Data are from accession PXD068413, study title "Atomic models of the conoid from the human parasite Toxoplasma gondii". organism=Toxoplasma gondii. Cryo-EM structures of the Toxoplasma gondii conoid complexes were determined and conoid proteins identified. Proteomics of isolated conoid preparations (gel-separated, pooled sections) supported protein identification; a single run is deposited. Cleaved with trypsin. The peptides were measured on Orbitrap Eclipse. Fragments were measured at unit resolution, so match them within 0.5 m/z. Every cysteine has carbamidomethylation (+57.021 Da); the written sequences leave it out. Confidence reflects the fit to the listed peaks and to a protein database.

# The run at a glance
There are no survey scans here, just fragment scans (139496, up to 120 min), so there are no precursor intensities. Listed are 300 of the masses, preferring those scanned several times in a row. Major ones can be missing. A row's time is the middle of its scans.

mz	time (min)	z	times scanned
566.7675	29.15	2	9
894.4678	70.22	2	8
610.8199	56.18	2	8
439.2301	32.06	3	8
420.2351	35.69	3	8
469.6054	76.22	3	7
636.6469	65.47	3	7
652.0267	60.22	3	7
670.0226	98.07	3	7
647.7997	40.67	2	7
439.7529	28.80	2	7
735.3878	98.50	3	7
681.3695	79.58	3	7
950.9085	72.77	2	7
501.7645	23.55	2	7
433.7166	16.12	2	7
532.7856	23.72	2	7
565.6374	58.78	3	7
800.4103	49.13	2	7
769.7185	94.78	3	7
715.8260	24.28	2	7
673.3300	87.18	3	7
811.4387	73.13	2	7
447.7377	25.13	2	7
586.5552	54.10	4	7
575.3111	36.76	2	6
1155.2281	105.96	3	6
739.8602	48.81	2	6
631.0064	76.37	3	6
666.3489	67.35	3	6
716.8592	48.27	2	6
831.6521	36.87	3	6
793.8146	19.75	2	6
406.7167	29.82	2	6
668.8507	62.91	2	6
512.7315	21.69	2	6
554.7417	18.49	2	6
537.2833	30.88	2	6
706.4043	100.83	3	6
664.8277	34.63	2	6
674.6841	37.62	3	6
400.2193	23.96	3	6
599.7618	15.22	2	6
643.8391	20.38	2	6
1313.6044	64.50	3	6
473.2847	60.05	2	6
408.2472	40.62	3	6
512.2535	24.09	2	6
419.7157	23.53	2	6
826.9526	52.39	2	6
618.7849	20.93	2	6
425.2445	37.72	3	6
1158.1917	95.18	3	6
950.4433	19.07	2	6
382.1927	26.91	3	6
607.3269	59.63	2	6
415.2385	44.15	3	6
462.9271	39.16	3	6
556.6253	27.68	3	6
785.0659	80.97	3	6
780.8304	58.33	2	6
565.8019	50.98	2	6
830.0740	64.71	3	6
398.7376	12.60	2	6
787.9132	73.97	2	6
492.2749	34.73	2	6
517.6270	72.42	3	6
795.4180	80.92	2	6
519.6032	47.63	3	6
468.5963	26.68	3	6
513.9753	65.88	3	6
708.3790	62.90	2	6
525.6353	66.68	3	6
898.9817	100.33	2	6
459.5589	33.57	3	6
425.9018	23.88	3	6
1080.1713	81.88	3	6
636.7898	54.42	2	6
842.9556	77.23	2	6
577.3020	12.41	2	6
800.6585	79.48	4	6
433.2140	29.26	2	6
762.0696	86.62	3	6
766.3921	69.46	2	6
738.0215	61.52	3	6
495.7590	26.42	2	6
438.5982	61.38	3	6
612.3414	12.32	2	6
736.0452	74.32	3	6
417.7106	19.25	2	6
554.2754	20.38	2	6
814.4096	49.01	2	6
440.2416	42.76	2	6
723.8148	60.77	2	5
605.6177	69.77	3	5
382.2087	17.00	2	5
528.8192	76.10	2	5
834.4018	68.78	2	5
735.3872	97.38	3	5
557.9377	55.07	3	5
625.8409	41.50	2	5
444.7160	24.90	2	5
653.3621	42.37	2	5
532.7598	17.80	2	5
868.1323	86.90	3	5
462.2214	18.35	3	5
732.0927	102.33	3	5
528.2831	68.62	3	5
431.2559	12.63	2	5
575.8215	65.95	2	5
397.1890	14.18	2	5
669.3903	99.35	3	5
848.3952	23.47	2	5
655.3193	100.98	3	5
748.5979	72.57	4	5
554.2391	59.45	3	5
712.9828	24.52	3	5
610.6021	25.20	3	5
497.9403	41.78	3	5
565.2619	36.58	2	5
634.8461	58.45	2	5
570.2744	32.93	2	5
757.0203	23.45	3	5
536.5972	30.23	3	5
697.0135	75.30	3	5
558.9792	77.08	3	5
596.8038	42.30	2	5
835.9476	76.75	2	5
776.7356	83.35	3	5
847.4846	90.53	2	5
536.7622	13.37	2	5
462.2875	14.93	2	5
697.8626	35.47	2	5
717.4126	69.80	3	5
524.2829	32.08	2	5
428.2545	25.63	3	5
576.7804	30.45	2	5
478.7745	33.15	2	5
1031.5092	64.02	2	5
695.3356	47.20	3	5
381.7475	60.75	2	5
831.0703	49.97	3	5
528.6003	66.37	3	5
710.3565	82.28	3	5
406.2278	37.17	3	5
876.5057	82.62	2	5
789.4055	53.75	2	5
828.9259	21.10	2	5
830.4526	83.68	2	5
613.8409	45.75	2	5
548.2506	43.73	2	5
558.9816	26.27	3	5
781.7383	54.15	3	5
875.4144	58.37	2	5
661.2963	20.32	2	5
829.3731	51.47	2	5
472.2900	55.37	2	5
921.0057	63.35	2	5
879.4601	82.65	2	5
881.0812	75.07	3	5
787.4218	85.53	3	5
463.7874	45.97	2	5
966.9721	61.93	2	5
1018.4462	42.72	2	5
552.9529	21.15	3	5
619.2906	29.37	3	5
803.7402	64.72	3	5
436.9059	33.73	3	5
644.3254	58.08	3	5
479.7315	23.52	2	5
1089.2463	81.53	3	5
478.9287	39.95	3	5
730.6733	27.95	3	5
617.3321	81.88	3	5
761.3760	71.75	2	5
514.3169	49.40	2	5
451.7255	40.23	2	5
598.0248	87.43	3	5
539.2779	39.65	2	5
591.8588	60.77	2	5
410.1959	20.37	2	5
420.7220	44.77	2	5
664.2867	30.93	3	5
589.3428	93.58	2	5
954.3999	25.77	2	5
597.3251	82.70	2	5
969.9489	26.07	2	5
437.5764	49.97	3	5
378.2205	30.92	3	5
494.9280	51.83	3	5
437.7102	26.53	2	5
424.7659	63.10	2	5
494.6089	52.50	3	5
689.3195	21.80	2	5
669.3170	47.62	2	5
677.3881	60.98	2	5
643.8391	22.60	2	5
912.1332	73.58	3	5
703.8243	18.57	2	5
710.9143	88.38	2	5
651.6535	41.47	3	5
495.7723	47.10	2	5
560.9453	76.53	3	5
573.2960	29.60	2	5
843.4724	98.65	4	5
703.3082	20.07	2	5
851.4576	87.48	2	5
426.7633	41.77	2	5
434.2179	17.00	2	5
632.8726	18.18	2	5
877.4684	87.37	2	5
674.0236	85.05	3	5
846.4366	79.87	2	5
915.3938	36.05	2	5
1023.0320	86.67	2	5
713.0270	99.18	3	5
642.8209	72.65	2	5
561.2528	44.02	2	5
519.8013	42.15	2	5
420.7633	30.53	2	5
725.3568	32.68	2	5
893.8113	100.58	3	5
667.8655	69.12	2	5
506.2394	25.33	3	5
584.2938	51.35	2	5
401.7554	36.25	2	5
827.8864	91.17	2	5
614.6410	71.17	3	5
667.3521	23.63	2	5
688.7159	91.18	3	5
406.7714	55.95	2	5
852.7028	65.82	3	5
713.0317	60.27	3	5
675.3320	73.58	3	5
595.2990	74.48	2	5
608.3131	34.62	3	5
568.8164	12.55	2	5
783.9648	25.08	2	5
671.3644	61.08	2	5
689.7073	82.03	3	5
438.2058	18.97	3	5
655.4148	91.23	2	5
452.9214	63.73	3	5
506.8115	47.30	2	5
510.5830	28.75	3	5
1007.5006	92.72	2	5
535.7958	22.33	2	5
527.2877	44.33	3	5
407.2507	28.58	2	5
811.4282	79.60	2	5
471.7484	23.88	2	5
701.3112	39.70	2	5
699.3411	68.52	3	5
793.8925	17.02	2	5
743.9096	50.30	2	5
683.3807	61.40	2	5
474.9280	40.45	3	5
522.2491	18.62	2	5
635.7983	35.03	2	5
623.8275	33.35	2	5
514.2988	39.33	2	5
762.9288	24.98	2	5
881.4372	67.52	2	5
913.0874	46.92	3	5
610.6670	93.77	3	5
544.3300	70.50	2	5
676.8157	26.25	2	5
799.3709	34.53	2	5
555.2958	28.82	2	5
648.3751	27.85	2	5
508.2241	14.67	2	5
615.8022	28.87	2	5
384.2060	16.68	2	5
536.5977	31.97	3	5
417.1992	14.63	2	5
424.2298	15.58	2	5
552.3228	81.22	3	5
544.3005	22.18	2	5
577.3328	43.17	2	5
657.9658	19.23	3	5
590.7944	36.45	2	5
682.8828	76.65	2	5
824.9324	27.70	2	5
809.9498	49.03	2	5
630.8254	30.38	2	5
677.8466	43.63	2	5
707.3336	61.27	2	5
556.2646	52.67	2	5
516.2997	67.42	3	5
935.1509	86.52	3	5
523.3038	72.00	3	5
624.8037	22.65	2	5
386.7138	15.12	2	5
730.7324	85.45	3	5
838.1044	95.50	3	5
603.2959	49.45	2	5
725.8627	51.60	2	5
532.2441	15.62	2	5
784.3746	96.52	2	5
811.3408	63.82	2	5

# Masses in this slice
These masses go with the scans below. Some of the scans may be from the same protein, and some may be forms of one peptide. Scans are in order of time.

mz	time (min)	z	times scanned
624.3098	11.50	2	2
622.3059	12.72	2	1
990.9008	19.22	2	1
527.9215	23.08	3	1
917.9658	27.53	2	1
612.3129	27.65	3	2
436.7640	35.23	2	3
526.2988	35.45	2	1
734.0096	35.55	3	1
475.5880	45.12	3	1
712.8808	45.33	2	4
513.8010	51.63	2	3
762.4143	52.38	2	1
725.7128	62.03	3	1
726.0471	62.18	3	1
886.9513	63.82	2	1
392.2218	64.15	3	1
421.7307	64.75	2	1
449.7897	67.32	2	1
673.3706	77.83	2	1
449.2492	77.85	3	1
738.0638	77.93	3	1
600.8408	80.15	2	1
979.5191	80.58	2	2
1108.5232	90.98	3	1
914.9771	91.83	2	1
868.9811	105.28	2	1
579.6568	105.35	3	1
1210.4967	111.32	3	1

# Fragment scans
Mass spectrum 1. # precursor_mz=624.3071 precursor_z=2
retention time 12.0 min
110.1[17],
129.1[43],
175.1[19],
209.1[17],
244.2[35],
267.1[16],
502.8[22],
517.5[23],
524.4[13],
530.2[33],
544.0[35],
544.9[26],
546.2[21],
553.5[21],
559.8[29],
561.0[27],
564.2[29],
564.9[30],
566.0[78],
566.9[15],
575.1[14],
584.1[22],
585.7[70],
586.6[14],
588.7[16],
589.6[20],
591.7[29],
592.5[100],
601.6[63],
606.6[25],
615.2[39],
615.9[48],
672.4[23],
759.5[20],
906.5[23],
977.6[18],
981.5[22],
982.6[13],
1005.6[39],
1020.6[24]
Candidate peptides:
1) KVNM(ox)SPEAAER, 0.90
From: Eukaryotic translation initiation factor 3 subunit E (TGME49_273520, A0A125YQR2)
Fragment annotation:
175.1: y1
615.2: precursor-H2O^2
672.4: y6
759.5: y7
906.5: y8
1020.6: y9

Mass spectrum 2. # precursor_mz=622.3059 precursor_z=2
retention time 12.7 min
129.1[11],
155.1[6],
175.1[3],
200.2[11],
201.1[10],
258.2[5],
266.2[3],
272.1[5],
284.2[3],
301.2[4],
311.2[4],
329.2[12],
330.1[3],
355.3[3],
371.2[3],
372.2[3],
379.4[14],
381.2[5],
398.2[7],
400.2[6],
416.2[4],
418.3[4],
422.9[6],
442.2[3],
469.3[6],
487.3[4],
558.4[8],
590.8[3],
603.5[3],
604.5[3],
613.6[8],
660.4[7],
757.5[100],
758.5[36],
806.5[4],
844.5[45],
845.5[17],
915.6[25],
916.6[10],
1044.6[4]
Candidate peptides:
1) AGAEASPGGQSGVR, 0.99
From: Dihydrolipoamide acyltransferase, putative (TGME49_285680, S8GR81)
Fragment annotation:
129.1: b2
175.1: y1
200.2: b3
301.2: a4
311.2: b4-H2O
329.2: b4
372.2: a5
379.4: y8^2
400.2: b5
418.3: y4
422.9: y9^2
469.3: b6-H2O
487.3: b6
558.4: y12^2
603.5: y6
660.4: y7
757.5: y8
758.5: y8 M+1
844.5: y9
845.5: y9 M+1
915.6: y10
916.6: y10 M+1
1044.6: y11

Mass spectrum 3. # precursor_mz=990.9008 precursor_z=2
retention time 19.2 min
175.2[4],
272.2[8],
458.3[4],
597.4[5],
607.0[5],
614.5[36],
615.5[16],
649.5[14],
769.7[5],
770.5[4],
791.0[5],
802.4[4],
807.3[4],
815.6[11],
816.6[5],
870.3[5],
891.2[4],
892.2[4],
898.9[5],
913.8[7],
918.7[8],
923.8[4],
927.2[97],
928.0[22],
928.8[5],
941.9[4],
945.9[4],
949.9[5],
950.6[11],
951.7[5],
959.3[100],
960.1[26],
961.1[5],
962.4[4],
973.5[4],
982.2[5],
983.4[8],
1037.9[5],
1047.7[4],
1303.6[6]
Candidate peptides:
1) GAGEGM(ox)GEGGDM(ox)NGDWRPR, 0.90
From: Ribosomal protein RPS10 (RPS10, A0A125YIP8)
Fragment annotation:
175.2: y1
272.2: y2
597.4: y4-NH3
614.5: y4
615.5: y4 M+1
927.2: y17^2
962.4: y18^2

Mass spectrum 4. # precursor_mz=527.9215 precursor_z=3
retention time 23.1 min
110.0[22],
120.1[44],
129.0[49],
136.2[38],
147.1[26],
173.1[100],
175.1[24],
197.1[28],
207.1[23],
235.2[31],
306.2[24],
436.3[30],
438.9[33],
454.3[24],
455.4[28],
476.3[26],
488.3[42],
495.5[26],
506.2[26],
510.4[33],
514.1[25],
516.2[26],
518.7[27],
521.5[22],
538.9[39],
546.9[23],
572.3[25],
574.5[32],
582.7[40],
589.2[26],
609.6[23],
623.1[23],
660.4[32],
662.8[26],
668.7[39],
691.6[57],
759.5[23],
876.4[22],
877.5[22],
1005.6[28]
Candidate peptides:
1) SLSFAAESEGDGQKR, 0.99
From: Uncharacterized protein (TGRH88_039910, A0A7J6K0K5)
Fragment annotation:
120.1: imm F
173.1: a2
175.1: y1
438.9: y8^2
488.3: y4
506.2: b5
538.9: y10^2
574.5: y11^2
660.4: y6
691.6: y13^2
876.4: y8
1005.6: y9

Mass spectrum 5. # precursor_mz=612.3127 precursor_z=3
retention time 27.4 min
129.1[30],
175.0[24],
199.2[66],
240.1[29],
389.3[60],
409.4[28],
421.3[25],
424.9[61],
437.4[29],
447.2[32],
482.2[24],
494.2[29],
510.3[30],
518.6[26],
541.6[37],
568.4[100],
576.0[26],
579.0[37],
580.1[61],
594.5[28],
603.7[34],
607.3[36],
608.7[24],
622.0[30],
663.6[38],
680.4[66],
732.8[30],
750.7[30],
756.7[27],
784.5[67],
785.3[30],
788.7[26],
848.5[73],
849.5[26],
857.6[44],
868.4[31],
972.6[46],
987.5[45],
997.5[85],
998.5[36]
Candidate peptides:
1) KDHQGNPPLPAGLTM(ox)SR, 0.90
From: Eukaryotic translation initiation factor 3 subunit E (TGME49_273520, A0A125YQR2)
Fragment annotation:
175.0: y1
389.3: b7^2
409.4: y3
424.9: y8^2
494.2: b9^2
510.3: y4
663.6: b13^2
680.4: y6 or b6
848.5: y8
849.5: y8 M+1
987.5: b9

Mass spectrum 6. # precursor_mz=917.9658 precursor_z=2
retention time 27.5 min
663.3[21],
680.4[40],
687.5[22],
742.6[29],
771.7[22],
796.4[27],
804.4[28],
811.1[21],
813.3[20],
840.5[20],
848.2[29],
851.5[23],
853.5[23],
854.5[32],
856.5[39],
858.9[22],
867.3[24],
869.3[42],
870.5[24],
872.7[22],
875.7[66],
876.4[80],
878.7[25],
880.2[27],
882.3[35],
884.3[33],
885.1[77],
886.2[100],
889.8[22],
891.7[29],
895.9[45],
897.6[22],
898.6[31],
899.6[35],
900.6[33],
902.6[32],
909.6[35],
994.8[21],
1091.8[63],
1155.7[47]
Candidate peptides:
1) KDHQGNPPLPAGLTM(ox)SR, 0.90
From: Eukaryotic translation initiation factor 3 subunit E (TGME49_273520, A0A125YQR2)
Fragment annotation:
663.3: b6-NH3 or y6-NH3
680.4: y6 or b6
796.4: y15^2
848.2: y8
1155.7: y11

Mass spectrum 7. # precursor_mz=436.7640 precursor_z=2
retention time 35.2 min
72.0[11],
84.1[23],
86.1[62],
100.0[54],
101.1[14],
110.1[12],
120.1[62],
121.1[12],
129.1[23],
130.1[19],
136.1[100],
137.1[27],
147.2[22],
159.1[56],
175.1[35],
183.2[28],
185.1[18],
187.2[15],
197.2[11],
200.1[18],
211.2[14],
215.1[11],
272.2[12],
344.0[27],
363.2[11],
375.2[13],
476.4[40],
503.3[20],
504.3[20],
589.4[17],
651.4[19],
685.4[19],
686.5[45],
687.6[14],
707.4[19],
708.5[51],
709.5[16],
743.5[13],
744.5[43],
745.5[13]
Candidate peptides: unknown

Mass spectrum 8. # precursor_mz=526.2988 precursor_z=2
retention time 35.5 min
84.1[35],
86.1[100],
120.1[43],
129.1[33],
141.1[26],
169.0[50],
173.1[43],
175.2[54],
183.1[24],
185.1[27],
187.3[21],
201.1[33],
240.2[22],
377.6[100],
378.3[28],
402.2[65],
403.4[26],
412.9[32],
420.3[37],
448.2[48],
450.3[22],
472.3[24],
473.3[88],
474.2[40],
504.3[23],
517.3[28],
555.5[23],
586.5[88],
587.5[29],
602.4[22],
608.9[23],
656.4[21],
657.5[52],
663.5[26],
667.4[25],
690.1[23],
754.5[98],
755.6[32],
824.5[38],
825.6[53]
Candidate peptides:
1) EPAPALAAVGR, 0.99
From: Uncharacterized protein (TGRH88_039910, A0A7J6K0K5)
Fragment annotation:
86.1: imm L/I
175.2: y1
402.2: y4
473.3: y5
517.3: precursor-H2O^2
586.5: y6
587.5: y6 M+1
657.5: y7
754.5: y8
755.6: y8 M+1
825.6: y9

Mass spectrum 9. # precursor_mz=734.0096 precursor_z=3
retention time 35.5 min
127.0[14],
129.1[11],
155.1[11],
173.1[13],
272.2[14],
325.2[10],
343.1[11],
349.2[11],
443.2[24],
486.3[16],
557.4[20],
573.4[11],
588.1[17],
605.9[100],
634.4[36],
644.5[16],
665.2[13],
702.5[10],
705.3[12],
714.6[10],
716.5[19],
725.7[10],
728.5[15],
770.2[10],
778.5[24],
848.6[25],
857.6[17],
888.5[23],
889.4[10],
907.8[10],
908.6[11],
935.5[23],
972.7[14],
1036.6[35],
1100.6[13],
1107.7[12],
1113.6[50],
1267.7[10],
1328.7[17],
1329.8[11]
Candidate peptides:
1) AGQETGTQVDLENEELHSSR, 0.99
From: Uncharacterized protein (TGRH88_039910, A0A7J6K0K5)
Fragment annotation:
129.1: b2
349.2: y3
486.3: y4
605.9: y16^3
665.2: y11^2
714.6: y12^2
728.5: y6
778.5: y13^2
848.6: y15-H2O^2
857.6: y15^2 or y7
972.7: y17^2
1036.6: y18^2
1100.6: y9 or b11
1328.7: y11
1329.8: y11 M+1

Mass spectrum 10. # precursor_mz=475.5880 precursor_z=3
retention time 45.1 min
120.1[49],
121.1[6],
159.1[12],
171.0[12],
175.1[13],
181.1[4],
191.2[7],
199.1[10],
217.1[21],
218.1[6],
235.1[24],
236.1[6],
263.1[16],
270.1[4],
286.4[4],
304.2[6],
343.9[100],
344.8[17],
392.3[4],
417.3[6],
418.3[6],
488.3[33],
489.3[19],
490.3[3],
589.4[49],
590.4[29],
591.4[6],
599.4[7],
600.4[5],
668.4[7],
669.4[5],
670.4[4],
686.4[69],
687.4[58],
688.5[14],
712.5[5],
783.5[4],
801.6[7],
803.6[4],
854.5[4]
Candidate peptides:
1) SVASLLAAHAAEER, 0.90
From: Uncharacterized protein (TGRH88_039910, A0A7J6K0K5)
Fragment annotation:
159.1: a2
175.1: y1
217.1: y3^2
304.2: y2
392.3: y7^2
712.5: y6
783.5: y7
854.5: y8

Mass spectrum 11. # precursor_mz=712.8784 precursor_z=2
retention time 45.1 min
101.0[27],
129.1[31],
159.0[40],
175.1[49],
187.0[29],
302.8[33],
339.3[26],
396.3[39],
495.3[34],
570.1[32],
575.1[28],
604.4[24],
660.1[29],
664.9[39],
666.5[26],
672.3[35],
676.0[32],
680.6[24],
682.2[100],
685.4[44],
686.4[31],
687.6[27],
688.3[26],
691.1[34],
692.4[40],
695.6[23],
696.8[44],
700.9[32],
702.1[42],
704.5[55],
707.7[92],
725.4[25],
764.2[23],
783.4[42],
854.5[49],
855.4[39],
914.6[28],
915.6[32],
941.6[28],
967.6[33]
The same neutral mass as scan 10, in a different charge state and at about the same time. The peaks in common include that scan's y1, y7 and y8.
Candidate peptides:
1) SVASLLAAHAAEER, 0.90
From: Uncharacterized protein (TGRH88_039910, A0A7J6K0K5)
Fragment annotation:
159.0: a2
175.1: y1
187.0: b2
575.1: y5
695.6: b8-H2O
783.4: y7
854.5: y8
967.6: y9

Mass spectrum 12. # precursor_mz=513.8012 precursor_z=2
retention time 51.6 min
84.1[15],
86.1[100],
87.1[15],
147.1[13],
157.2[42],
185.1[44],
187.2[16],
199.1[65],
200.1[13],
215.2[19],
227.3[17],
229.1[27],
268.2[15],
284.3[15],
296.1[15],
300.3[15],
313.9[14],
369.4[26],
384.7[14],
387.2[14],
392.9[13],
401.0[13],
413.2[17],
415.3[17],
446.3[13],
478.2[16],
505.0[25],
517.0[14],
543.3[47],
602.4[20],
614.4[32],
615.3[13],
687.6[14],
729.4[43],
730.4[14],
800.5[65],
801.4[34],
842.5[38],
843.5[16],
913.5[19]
Candidate peptides:
1) LALDAPLASR, 0.98
From: Uncharacterized protein (TGRH88_039910, A0A7J6K0K5)
Fragment annotation:
157.2: a2
185.1: b2
413.2: b4
446.3: y4
505.0: precursor-H2O^2
543.3: y5
614.4: y6
615.3: y6 M+1
729.4: y7
730.4: y7 M+1
842.5: y8
843.5: y8 M+1
913.5: y9

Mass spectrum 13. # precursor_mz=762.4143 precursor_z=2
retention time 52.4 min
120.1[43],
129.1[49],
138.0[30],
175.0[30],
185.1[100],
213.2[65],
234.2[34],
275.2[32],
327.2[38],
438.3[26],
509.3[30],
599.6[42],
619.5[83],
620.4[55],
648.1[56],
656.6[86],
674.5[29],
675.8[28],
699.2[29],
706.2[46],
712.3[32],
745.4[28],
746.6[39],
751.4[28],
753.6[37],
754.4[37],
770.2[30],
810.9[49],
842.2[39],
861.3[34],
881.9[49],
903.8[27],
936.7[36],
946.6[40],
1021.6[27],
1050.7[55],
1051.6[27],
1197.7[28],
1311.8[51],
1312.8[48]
Candidate peptides:
1) LVNFNNAIEAYKK, 0.99
From: Eukaryotic translation initiation factor 3 subunit E (TGME49_273520, A0A125YQR2)
Fragment annotation:
120.1: imm F
129.1: y1-H2O
185.1: a2
213.2: b2
275.2: y2
327.2: b3
438.3: y3
509.3: y4
599.6: y10^2
656.6: y11^2
674.5: a6
706.2: y12^2
745.4: a7
751.4: y6
753.6: precursor-H2O^2
936.7: y8
1050.7: y9
1051.6: y9 M+1
1197.7: y10
1311.8: y11
1312.8: y11 M+1

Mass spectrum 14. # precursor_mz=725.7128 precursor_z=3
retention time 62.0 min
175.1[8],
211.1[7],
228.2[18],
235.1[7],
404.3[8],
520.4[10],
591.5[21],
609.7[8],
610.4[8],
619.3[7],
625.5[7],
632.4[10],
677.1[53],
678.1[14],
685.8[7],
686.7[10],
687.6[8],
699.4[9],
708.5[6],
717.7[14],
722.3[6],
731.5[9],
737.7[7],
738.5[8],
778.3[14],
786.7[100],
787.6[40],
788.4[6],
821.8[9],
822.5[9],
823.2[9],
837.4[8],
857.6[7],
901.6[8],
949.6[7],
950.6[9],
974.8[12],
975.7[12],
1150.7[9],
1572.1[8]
Candidate peptides:
1) VQM(ox)SAAPPNLYQQVIDKTR, 0.99
From: Eukaryotic translation initiation factor 3 subunit E (TGME49_273520, A0A125YQR2)
Fragment annotation:
175.1: y1
211.1: b2-NH3
228.2: b2
404.3: y3
632.4: y5
731.5: y6
737.7: y12^2
786.7: y13^2
821.8: y14^2
857.6: y15^2
950.6: b17^2
974.8: y17^2
1150.7: y9
1572.1: y13

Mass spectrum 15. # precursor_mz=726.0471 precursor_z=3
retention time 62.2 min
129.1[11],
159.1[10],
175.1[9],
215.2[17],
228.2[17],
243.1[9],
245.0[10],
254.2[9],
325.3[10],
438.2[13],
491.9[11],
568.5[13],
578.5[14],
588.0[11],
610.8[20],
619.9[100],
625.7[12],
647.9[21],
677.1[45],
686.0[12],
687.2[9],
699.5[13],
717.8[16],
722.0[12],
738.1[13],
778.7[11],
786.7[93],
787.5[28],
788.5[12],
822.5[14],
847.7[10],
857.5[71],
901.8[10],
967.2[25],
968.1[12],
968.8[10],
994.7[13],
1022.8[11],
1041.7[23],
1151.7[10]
Candidate peptides:
1) VQM(ox)SAAPPNLYQQVIDKTR via the M+1 peak, 0.50
From: Eukaryotic translation initiation factor 3 subunit E (TGME49_273520, A0A125YQR2), if the peptide is right
Fragment annotation:
175.1: y1
228.2: b2
738.1: y12^2
786.7: y13^2
857.5: y15^2

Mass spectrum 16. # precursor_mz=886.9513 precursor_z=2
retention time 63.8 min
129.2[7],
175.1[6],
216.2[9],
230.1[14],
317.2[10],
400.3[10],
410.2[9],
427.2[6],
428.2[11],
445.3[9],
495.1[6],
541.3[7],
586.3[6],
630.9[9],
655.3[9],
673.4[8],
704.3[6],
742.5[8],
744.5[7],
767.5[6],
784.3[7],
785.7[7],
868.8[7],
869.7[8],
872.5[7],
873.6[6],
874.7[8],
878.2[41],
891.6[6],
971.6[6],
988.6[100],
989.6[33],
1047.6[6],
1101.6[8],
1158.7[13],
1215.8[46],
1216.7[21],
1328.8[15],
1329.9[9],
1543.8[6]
Candidate peptides:
1) QTSQLGGLPFASGEGPAR, 0.99
From: Uncharacterized protein (TGRH88_039910, A0A7J6K0K5)
Fragment annotation:
175.1: y1
230.1: b2
317.2: b3
400.3: y4
427.2: b4-H2O
428.2: b4-NH3
445.3: b4
495.1: y10^2
541.3: b5-NH3
586.3: y6
655.3: b7-NH3 or y7-H2O
673.4: y7
744.5: y8
767.5: b8-H2O
878.2: precursor-H2O^2
891.6: y9
971.6: y10-NH3
988.6: y10
989.6: y10 M+1
1101.6: y11
1158.7: y12
1215.8: y13
1216.7: y13 M+1
1328.8: y14
1329.9: y14 M+1
1543.8: y16

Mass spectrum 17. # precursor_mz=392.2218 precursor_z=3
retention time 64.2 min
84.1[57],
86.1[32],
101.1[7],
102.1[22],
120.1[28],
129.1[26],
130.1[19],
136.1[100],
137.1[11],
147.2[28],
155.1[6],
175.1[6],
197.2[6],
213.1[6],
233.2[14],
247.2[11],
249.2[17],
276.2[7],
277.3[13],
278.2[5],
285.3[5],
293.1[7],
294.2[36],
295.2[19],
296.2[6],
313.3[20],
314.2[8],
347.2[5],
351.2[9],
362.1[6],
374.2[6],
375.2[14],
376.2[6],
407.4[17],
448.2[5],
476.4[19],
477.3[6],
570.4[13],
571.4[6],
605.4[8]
Candidate peptides:
1) KAIYEYLFK, 0.99
From: Ribosomal protein RPS10 (RPS10, A0A125YIP8)
Fragment annotation:
86.1: imm L/I
101.1: a1
120.1: imm F
129.1: y1-H2O
136.1: imm Y
147.2: y1
276.2: y2-H2O
285.3: a3
294.2: y2
313.3: b3
407.4: y3
476.4: b4
477.3: b4 M+1
570.4: y4
571.4: y4 M+1
605.4: b5

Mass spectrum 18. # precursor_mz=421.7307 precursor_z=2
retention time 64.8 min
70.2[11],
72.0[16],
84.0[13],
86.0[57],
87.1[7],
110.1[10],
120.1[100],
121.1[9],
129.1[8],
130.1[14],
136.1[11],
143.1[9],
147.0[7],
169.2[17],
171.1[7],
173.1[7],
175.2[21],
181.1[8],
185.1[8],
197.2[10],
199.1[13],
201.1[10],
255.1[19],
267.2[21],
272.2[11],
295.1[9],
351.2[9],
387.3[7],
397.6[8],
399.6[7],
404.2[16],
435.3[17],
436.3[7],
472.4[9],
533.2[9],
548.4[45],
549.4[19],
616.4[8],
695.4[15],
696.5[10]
Candidate peptides: none found

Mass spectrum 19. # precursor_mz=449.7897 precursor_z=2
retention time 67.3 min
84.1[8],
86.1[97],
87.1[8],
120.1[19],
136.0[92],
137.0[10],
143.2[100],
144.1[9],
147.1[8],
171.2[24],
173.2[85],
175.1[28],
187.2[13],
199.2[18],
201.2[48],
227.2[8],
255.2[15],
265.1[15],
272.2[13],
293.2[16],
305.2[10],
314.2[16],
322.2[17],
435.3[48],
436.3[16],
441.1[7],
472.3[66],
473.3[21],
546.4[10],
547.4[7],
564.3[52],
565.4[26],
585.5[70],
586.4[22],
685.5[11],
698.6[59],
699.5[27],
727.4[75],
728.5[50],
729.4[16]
Candidate peptides:
1) SLLLSLPR, 0.99
From: Uncharacterized protein (TGRH88_039910, A0A7J6K0K5)
Fragment annotation:
86.1: imm L/I
173.2: a2
175.1: y1
201.2: b2
255.2: y2-NH3
272.2: y2
293.2: y5^2
314.2: b3
441.1: precursor-H2O^2
472.3: y4
473.3: y4 M+1
585.5: y5
586.4: y5 M+1
698.6: y6
699.5: y6 M+1

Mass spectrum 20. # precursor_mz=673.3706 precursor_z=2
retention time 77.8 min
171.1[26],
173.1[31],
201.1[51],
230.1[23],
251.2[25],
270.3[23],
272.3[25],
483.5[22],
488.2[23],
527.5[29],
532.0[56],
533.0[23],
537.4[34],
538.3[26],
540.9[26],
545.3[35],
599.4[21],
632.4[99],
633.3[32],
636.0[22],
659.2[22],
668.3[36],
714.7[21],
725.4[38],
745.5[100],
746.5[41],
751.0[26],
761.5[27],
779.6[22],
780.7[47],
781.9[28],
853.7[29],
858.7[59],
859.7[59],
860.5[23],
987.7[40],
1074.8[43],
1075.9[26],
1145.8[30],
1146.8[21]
Candidate peptides:
1) AEASEILSSVLAR, 0.99
From: Uncharacterized protein (TGRH88_039910, A0A7J6K0K5)
Fragment annotation:
173.1: a2
201.1: b2
272.3: b3
488.2: b5
527.5: y5-H2O
545.3: y5
632.4: y6
633.3: y6 M+1
745.5: y7
746.5: y7 M+1
858.7: y8
987.7: y9
1074.8: y10
1075.9: y10 M+1
1145.8: y11
1146.8: y11 M+1

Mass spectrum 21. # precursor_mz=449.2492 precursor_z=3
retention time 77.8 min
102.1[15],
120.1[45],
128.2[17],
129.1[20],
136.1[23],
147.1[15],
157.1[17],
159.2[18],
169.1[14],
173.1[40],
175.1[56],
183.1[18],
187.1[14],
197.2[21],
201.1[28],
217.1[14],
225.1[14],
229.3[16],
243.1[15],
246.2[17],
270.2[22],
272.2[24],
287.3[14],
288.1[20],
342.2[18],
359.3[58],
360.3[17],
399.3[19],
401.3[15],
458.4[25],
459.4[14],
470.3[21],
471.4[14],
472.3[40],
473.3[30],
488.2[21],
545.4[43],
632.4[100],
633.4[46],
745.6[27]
The same neutral mass as scan 20, in a different charge state and at about the same time. Recurring here: that scan's b2, b3, b5, y5, y6 and y7.
Candidate peptides:
1) AEASEILSSVLAR, 0.99
From: Uncharacterized protein (TGRH88_039910, A0A7J6K0K5)
Fragment annotation:
157.1: y1-H2O
173.1: a2
175.1: y1
183.1: b2-H2O
201.1: b2
246.2: y2
272.2: b3
359.3: y3
360.3: y3 M+1
401.3: b8^2
458.4: y4
470.3: b5-H2O
488.2: b5
545.4: y5
632.4: y6
633.4: y6 M+1
745.6: y7

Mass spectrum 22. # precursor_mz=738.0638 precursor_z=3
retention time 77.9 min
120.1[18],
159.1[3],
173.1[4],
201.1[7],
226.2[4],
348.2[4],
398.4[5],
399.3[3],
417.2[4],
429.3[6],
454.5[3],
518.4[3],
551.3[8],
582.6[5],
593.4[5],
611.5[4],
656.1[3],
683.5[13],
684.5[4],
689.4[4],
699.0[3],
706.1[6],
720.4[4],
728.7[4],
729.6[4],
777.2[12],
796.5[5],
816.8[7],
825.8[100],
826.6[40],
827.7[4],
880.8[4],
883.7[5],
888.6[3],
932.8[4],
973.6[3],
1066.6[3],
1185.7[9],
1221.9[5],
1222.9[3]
Candidate peptides:
1) EAFSQPPFSPQLSLPSVKPR, 0.90
From: Uncharacterized protein (TGRH88_039910, A0A7J6K0K5)
Fragment annotation:
120.1: imm F
173.1: a2
201.1: b2
348.2: b3
417.2: b4-H2O
611.5: y11^2
683.5: y6
684.5: y6 M+1
728.7: y13^2
777.2: y14^2
796.5: y7
825.8: y15^2
883.7: y8
973.6: b9-H2O
1221.9: y11
1222.9: y11 M+1

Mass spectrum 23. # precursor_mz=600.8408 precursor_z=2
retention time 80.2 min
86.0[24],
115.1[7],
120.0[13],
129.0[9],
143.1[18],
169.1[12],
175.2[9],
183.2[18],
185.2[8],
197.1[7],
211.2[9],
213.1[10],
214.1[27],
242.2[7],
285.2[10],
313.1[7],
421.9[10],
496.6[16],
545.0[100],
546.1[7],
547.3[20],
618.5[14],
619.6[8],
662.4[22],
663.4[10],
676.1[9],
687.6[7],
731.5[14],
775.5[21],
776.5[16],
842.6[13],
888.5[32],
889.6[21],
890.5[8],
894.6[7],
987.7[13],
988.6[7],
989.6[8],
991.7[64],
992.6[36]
Candidate peptides:
1) AAAVLLDWVSR, 0.99
From: Uncharacterized protein (TGRH88_039910, A0A7J6K0K5)
Fragment annotation:
86.0: imm L/I
115.1: a2
143.1: b2
175.2: y1
197.1: b3-NH3
214.1: b3
285.2: a4
313.1: b4
547.3: y4
662.4: y5
663.4: y5 M+1
775.5: y6
888.5: y7
889.6: y7 M+1
987.7: y8
988.6: y8 M+1

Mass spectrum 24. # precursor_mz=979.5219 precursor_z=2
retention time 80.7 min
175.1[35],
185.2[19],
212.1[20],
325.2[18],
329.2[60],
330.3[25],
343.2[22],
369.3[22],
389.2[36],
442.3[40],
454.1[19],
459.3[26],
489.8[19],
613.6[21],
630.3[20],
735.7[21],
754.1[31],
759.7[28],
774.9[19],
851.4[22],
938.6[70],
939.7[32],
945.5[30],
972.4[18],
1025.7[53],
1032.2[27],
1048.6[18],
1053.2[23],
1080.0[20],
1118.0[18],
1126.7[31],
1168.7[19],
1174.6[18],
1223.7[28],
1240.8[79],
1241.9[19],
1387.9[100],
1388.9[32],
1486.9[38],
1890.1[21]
Candidate peptides:
1) ASALEVFNTSPSAQILPGR, 0.99
From: Uncharacterized protein (TGRH88_039910, A0A7J6K0K5)
Fragment annotation:
175.1: y1
212.1: b3-H2O
325.2: b4-H2O
329.2: y3
343.2: b4
442.3: y4
454.1: b5-H2O
938.6: y9
939.7: y9 M+1
1025.7: y10
1126.7: y11
1223.7: y12-NH3
1240.8: y12
1241.9: y12 M+1
1387.9: y13
1388.9: y13 M+1
1486.9: y14

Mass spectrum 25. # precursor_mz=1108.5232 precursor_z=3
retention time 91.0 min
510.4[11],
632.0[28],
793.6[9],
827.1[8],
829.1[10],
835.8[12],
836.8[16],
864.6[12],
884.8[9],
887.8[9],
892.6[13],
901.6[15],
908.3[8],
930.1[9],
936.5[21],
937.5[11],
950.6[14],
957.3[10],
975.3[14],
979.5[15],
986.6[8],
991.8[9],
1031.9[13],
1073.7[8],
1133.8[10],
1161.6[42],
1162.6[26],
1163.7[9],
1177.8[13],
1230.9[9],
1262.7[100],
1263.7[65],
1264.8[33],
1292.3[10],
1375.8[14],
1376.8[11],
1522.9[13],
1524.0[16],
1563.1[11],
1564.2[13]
Candidate peptides:
1) SGEEDDRFPQPNSQTIFLPADDAAALEFSR, 0.90
From: EREBP-4 family protein (TGME49_315980, S8EQK2)
Fragment annotation:
632.0: y12^2
793.6: y7
864.6: y8
892.6: b16-H2O^2
901.6: b16^2
936.5: b8
937.5: b8 M+1
975.3: b17^2
979.5: y9
1031.9: b18^2
1161.6: b10
1162.6: b10 M+1
1230.9: b22^2
1262.7: y12
1263.7: y12 M+1
1375.8: y13
1376.8: y13 M+1
1522.9: y14 or b28-H2O^2

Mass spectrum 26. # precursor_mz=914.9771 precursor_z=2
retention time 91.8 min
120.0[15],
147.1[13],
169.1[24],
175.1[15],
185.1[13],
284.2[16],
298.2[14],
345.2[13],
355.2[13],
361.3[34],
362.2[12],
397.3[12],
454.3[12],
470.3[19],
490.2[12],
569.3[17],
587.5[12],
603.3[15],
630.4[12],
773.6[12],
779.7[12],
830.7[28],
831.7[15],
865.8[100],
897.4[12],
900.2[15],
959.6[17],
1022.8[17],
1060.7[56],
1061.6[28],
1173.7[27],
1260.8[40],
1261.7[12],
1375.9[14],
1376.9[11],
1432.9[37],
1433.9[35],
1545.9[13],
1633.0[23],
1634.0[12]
Candidate peptides:
1) VPSLGDSITEGGLLEWR, 0.99
From: Dihydrolipoamide acyltransferase, putative (TGME49_285680, S8GR81)
Fragment annotation:
169.1: a2
175.1: y1
284.2: b3
361.3: y2
362.2: y2 M+1
397.3: b4
454.3: b5
490.2: y3
569.3: b6
587.5: y10^2
603.3: y4
773.6: y6
830.7: y7
831.7: y7 M+1
865.8: y16^2
959.6: y8
1060.7: y9
1061.6: y9 M+1
1173.7: y10
1260.8: y11
1261.7: y11 M+1
1375.9: y12
1376.9: y12 M+1
1432.9: y13
1433.9: y13 M+1
1545.9: y14
1633.0: y15
1634.0: y15 M+1

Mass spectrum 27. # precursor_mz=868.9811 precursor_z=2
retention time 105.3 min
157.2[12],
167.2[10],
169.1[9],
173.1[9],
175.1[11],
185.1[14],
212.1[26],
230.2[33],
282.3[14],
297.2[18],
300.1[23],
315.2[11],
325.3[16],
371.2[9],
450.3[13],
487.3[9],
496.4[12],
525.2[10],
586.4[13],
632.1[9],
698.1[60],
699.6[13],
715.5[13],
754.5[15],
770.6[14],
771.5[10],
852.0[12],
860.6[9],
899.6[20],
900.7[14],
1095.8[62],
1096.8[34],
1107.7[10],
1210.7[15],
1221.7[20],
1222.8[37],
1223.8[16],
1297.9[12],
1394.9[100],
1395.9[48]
Candidate peptides:
1) AASLPSDPVEALGQLLR, 0.99
From: Uncharacterized protein (TGRH88_039910, A0A7J6K0K5)
Fragment annotation:
157.2: y1-H2O
175.1: y1
212.1: b3-H2O
230.2: b3
315.2: a4
325.3: b4-H2O
450.3: y8^2
586.4: y5
698.1: y13^2
699.6: y6
754.5: y14^2
770.6: y7
899.6: y8
900.7: y8 M+1
1095.8: y10
1096.8: y10 M+1
1210.7: y11
1297.9: y12
1394.9: y13
1395.9: y13 M+1

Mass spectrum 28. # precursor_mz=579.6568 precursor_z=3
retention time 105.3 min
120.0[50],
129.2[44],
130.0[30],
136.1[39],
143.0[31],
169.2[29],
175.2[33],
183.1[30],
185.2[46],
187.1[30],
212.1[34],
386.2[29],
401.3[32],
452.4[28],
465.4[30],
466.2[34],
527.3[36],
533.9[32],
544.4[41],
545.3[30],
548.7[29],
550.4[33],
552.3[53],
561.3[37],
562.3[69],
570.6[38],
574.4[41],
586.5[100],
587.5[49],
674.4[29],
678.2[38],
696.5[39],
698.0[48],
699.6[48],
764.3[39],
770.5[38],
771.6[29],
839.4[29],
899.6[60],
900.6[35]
Same neutral mass as scan 27, at another charge and at about the same time. Shared peaks include scan 27's y1, y5, y6, y7, y8 and y13^2.
Candidate peptides:
1) AASLPSDPVEALGQLLR, 0.99
From: Uncharacterized protein (TGRH88_039910, A0A7J6K0K5)
Fragment annotation:
143.0: b2
175.2: y1
212.1: b3-H2O
386.2: y7^2
401.3: y3
527.3: b6
548.7: y10^2
586.5: y5
587.5: y5 M+1
698.0: y13^2
699.6: y6
770.5: y7
899.6: y8
900.6: y8 M+1

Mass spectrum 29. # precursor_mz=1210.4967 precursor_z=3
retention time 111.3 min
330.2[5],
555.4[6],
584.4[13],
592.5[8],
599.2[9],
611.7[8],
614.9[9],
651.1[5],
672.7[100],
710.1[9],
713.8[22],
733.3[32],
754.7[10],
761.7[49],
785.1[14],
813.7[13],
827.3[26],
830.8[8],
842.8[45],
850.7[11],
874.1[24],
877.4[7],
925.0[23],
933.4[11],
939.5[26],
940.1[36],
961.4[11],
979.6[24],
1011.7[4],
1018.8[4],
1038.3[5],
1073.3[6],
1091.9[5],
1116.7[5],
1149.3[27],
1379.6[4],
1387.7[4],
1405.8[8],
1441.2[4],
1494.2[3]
Candidate peptides: unassigned

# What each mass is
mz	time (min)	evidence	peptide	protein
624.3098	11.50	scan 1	KVNM(ox)SPEAAER	Eukaryotic translation initiation factor 3 subunit E (A0A125YQR2)
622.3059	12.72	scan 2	AGAEASPGGQSGVR	Dihydrolipoamide acyltransferase, putative (S8GR81)
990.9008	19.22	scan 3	GAGEGM(ox)GEGGDM(ox)NGDWRPR	RPS10
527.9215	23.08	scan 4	SLSFAAESEGDGQKR	Uncharacterized protein (A0A7J6K0K5)
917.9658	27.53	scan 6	KDHQGNPPLPAGLTM(ox)SR	Eukaryotic translation initiation factor 3 subunit E (A0A125YQR2)
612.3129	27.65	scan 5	KDHQGNPPLPAGLTM(ox)SR	Eukaryotic translation initiation factor 3 subunit E (A0A125YQR2)
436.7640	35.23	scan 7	not assigned	-
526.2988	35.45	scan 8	EPAPALAAVGR	Uncharacterized protein (A0A7J6K0K5)
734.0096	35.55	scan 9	AGQETGTQVDLENEELHSSR	Uncharacterized protein (A0A7J6K0K5)
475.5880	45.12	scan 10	SVASLLAAHAAEER	Uncharacterized protein (A0A7J6K0K5)
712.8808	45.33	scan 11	SVASLLAAHAAEER	Uncharacterized protein (A0A7J6K0K5)
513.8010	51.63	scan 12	LALDAPLASR	Uncharacterized protein (A0A7J6K0K5)
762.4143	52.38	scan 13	LVNFNNAIEAYKK	Eukaryotic translation initiation factor 3 subunit E (A0A125YQR2)
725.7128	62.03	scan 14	VQM(ox)SAAPPNLYQQVIDKTR	Eukaryotic translation initiation factor 3 subunit E (A0A125YQR2)
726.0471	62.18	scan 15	VQM(ox)SAAPPNLYQQVIDKTR via the M+1 peak (uncertain)	Eukaryotic translation initiation factor 3 subunit E (A0A125YQR2), if the peptide is right
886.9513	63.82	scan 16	QTSQLGGLPFASGEGPAR	Uncharacterized protein (A0A7J6K0K5)
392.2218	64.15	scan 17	KAIYEYLFK	RPS10
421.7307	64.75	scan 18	not assigned	-
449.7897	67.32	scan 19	SLLLSLPR	Uncharacterized protein (A0A7J6K0K5)
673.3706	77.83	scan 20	AEASEILSSVLAR	Uncharacterized protein (A0A7J6K0K5)
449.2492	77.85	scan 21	AEASEILSSVLAR	Uncharacterized protein (A0A7J6K0K5)
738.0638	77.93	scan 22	EAFSQPPFSPQLSLPSVKPR	Uncharacterized protein (A0A7J6K0K5)
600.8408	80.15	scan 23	AAAVLLDWVSR	Uncharacterized protein (A0A7J6K0K5)
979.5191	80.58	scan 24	ASALEVFNTSPSAQILPGR	Uncharacterized protein (A0A7J6K0K5)
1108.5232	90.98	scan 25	SGEEDDRFPQPNSQTIFLPADDAAALEFSR	EREBP-4 family protein (S8EQK2)
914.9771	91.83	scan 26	VPSLGDSITEGGLLEWR	Dihydrolipoamide acyltransferase, putative (S8GR81)
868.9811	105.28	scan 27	AASLPSDPVEALGQLLR	Uncharacterized protein (A0A7J6K0K5)
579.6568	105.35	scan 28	AASLPSDPVEALGQLLR	Uncharacterized protein (A0A7J6K0K5)
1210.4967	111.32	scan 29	not assigned	-

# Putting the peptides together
- Scans 1, 5, 6, 13 and 14: 4 peptides of Eukaryotic translation initiation factor 3 subunit E (TGME49_273520, A0A125YQR2). These scans cover residues 83-95, 273-289, 453-463 and 485-503 of its 601 residues. Scan 15 may belong here too.
- Scans 2 and 26: 2 peptides of Dihydrolipoamide acyltransferase, putative (TGME49_285680, S8GR81). These scans cover residues 237-253 and 326-339 of its 470 residues.
- Scans 3 and 17: 2 peptides of Ribosomal protein RPS10 (RPS10, A0A125YIP8). These scans cover residues 17-25 and 110-128 of its 152 residues.
- Scans 4, 8, 9, 10, 11, 12, 16, 19, 20, 21, 22, 23, 24, 27 and 28: 12 peptides of Uncharacterized protein (TGRH88_039910, A0A7J6K0K5). These scans cover residues 153-171, 214-223, 498-505, 668-685, 1223-1233, 1843-1857, 2550-2562, 2850-2860, 3305-3324, 3492-3511, 3680-3693 and 3884-3900 of its 4050 residues.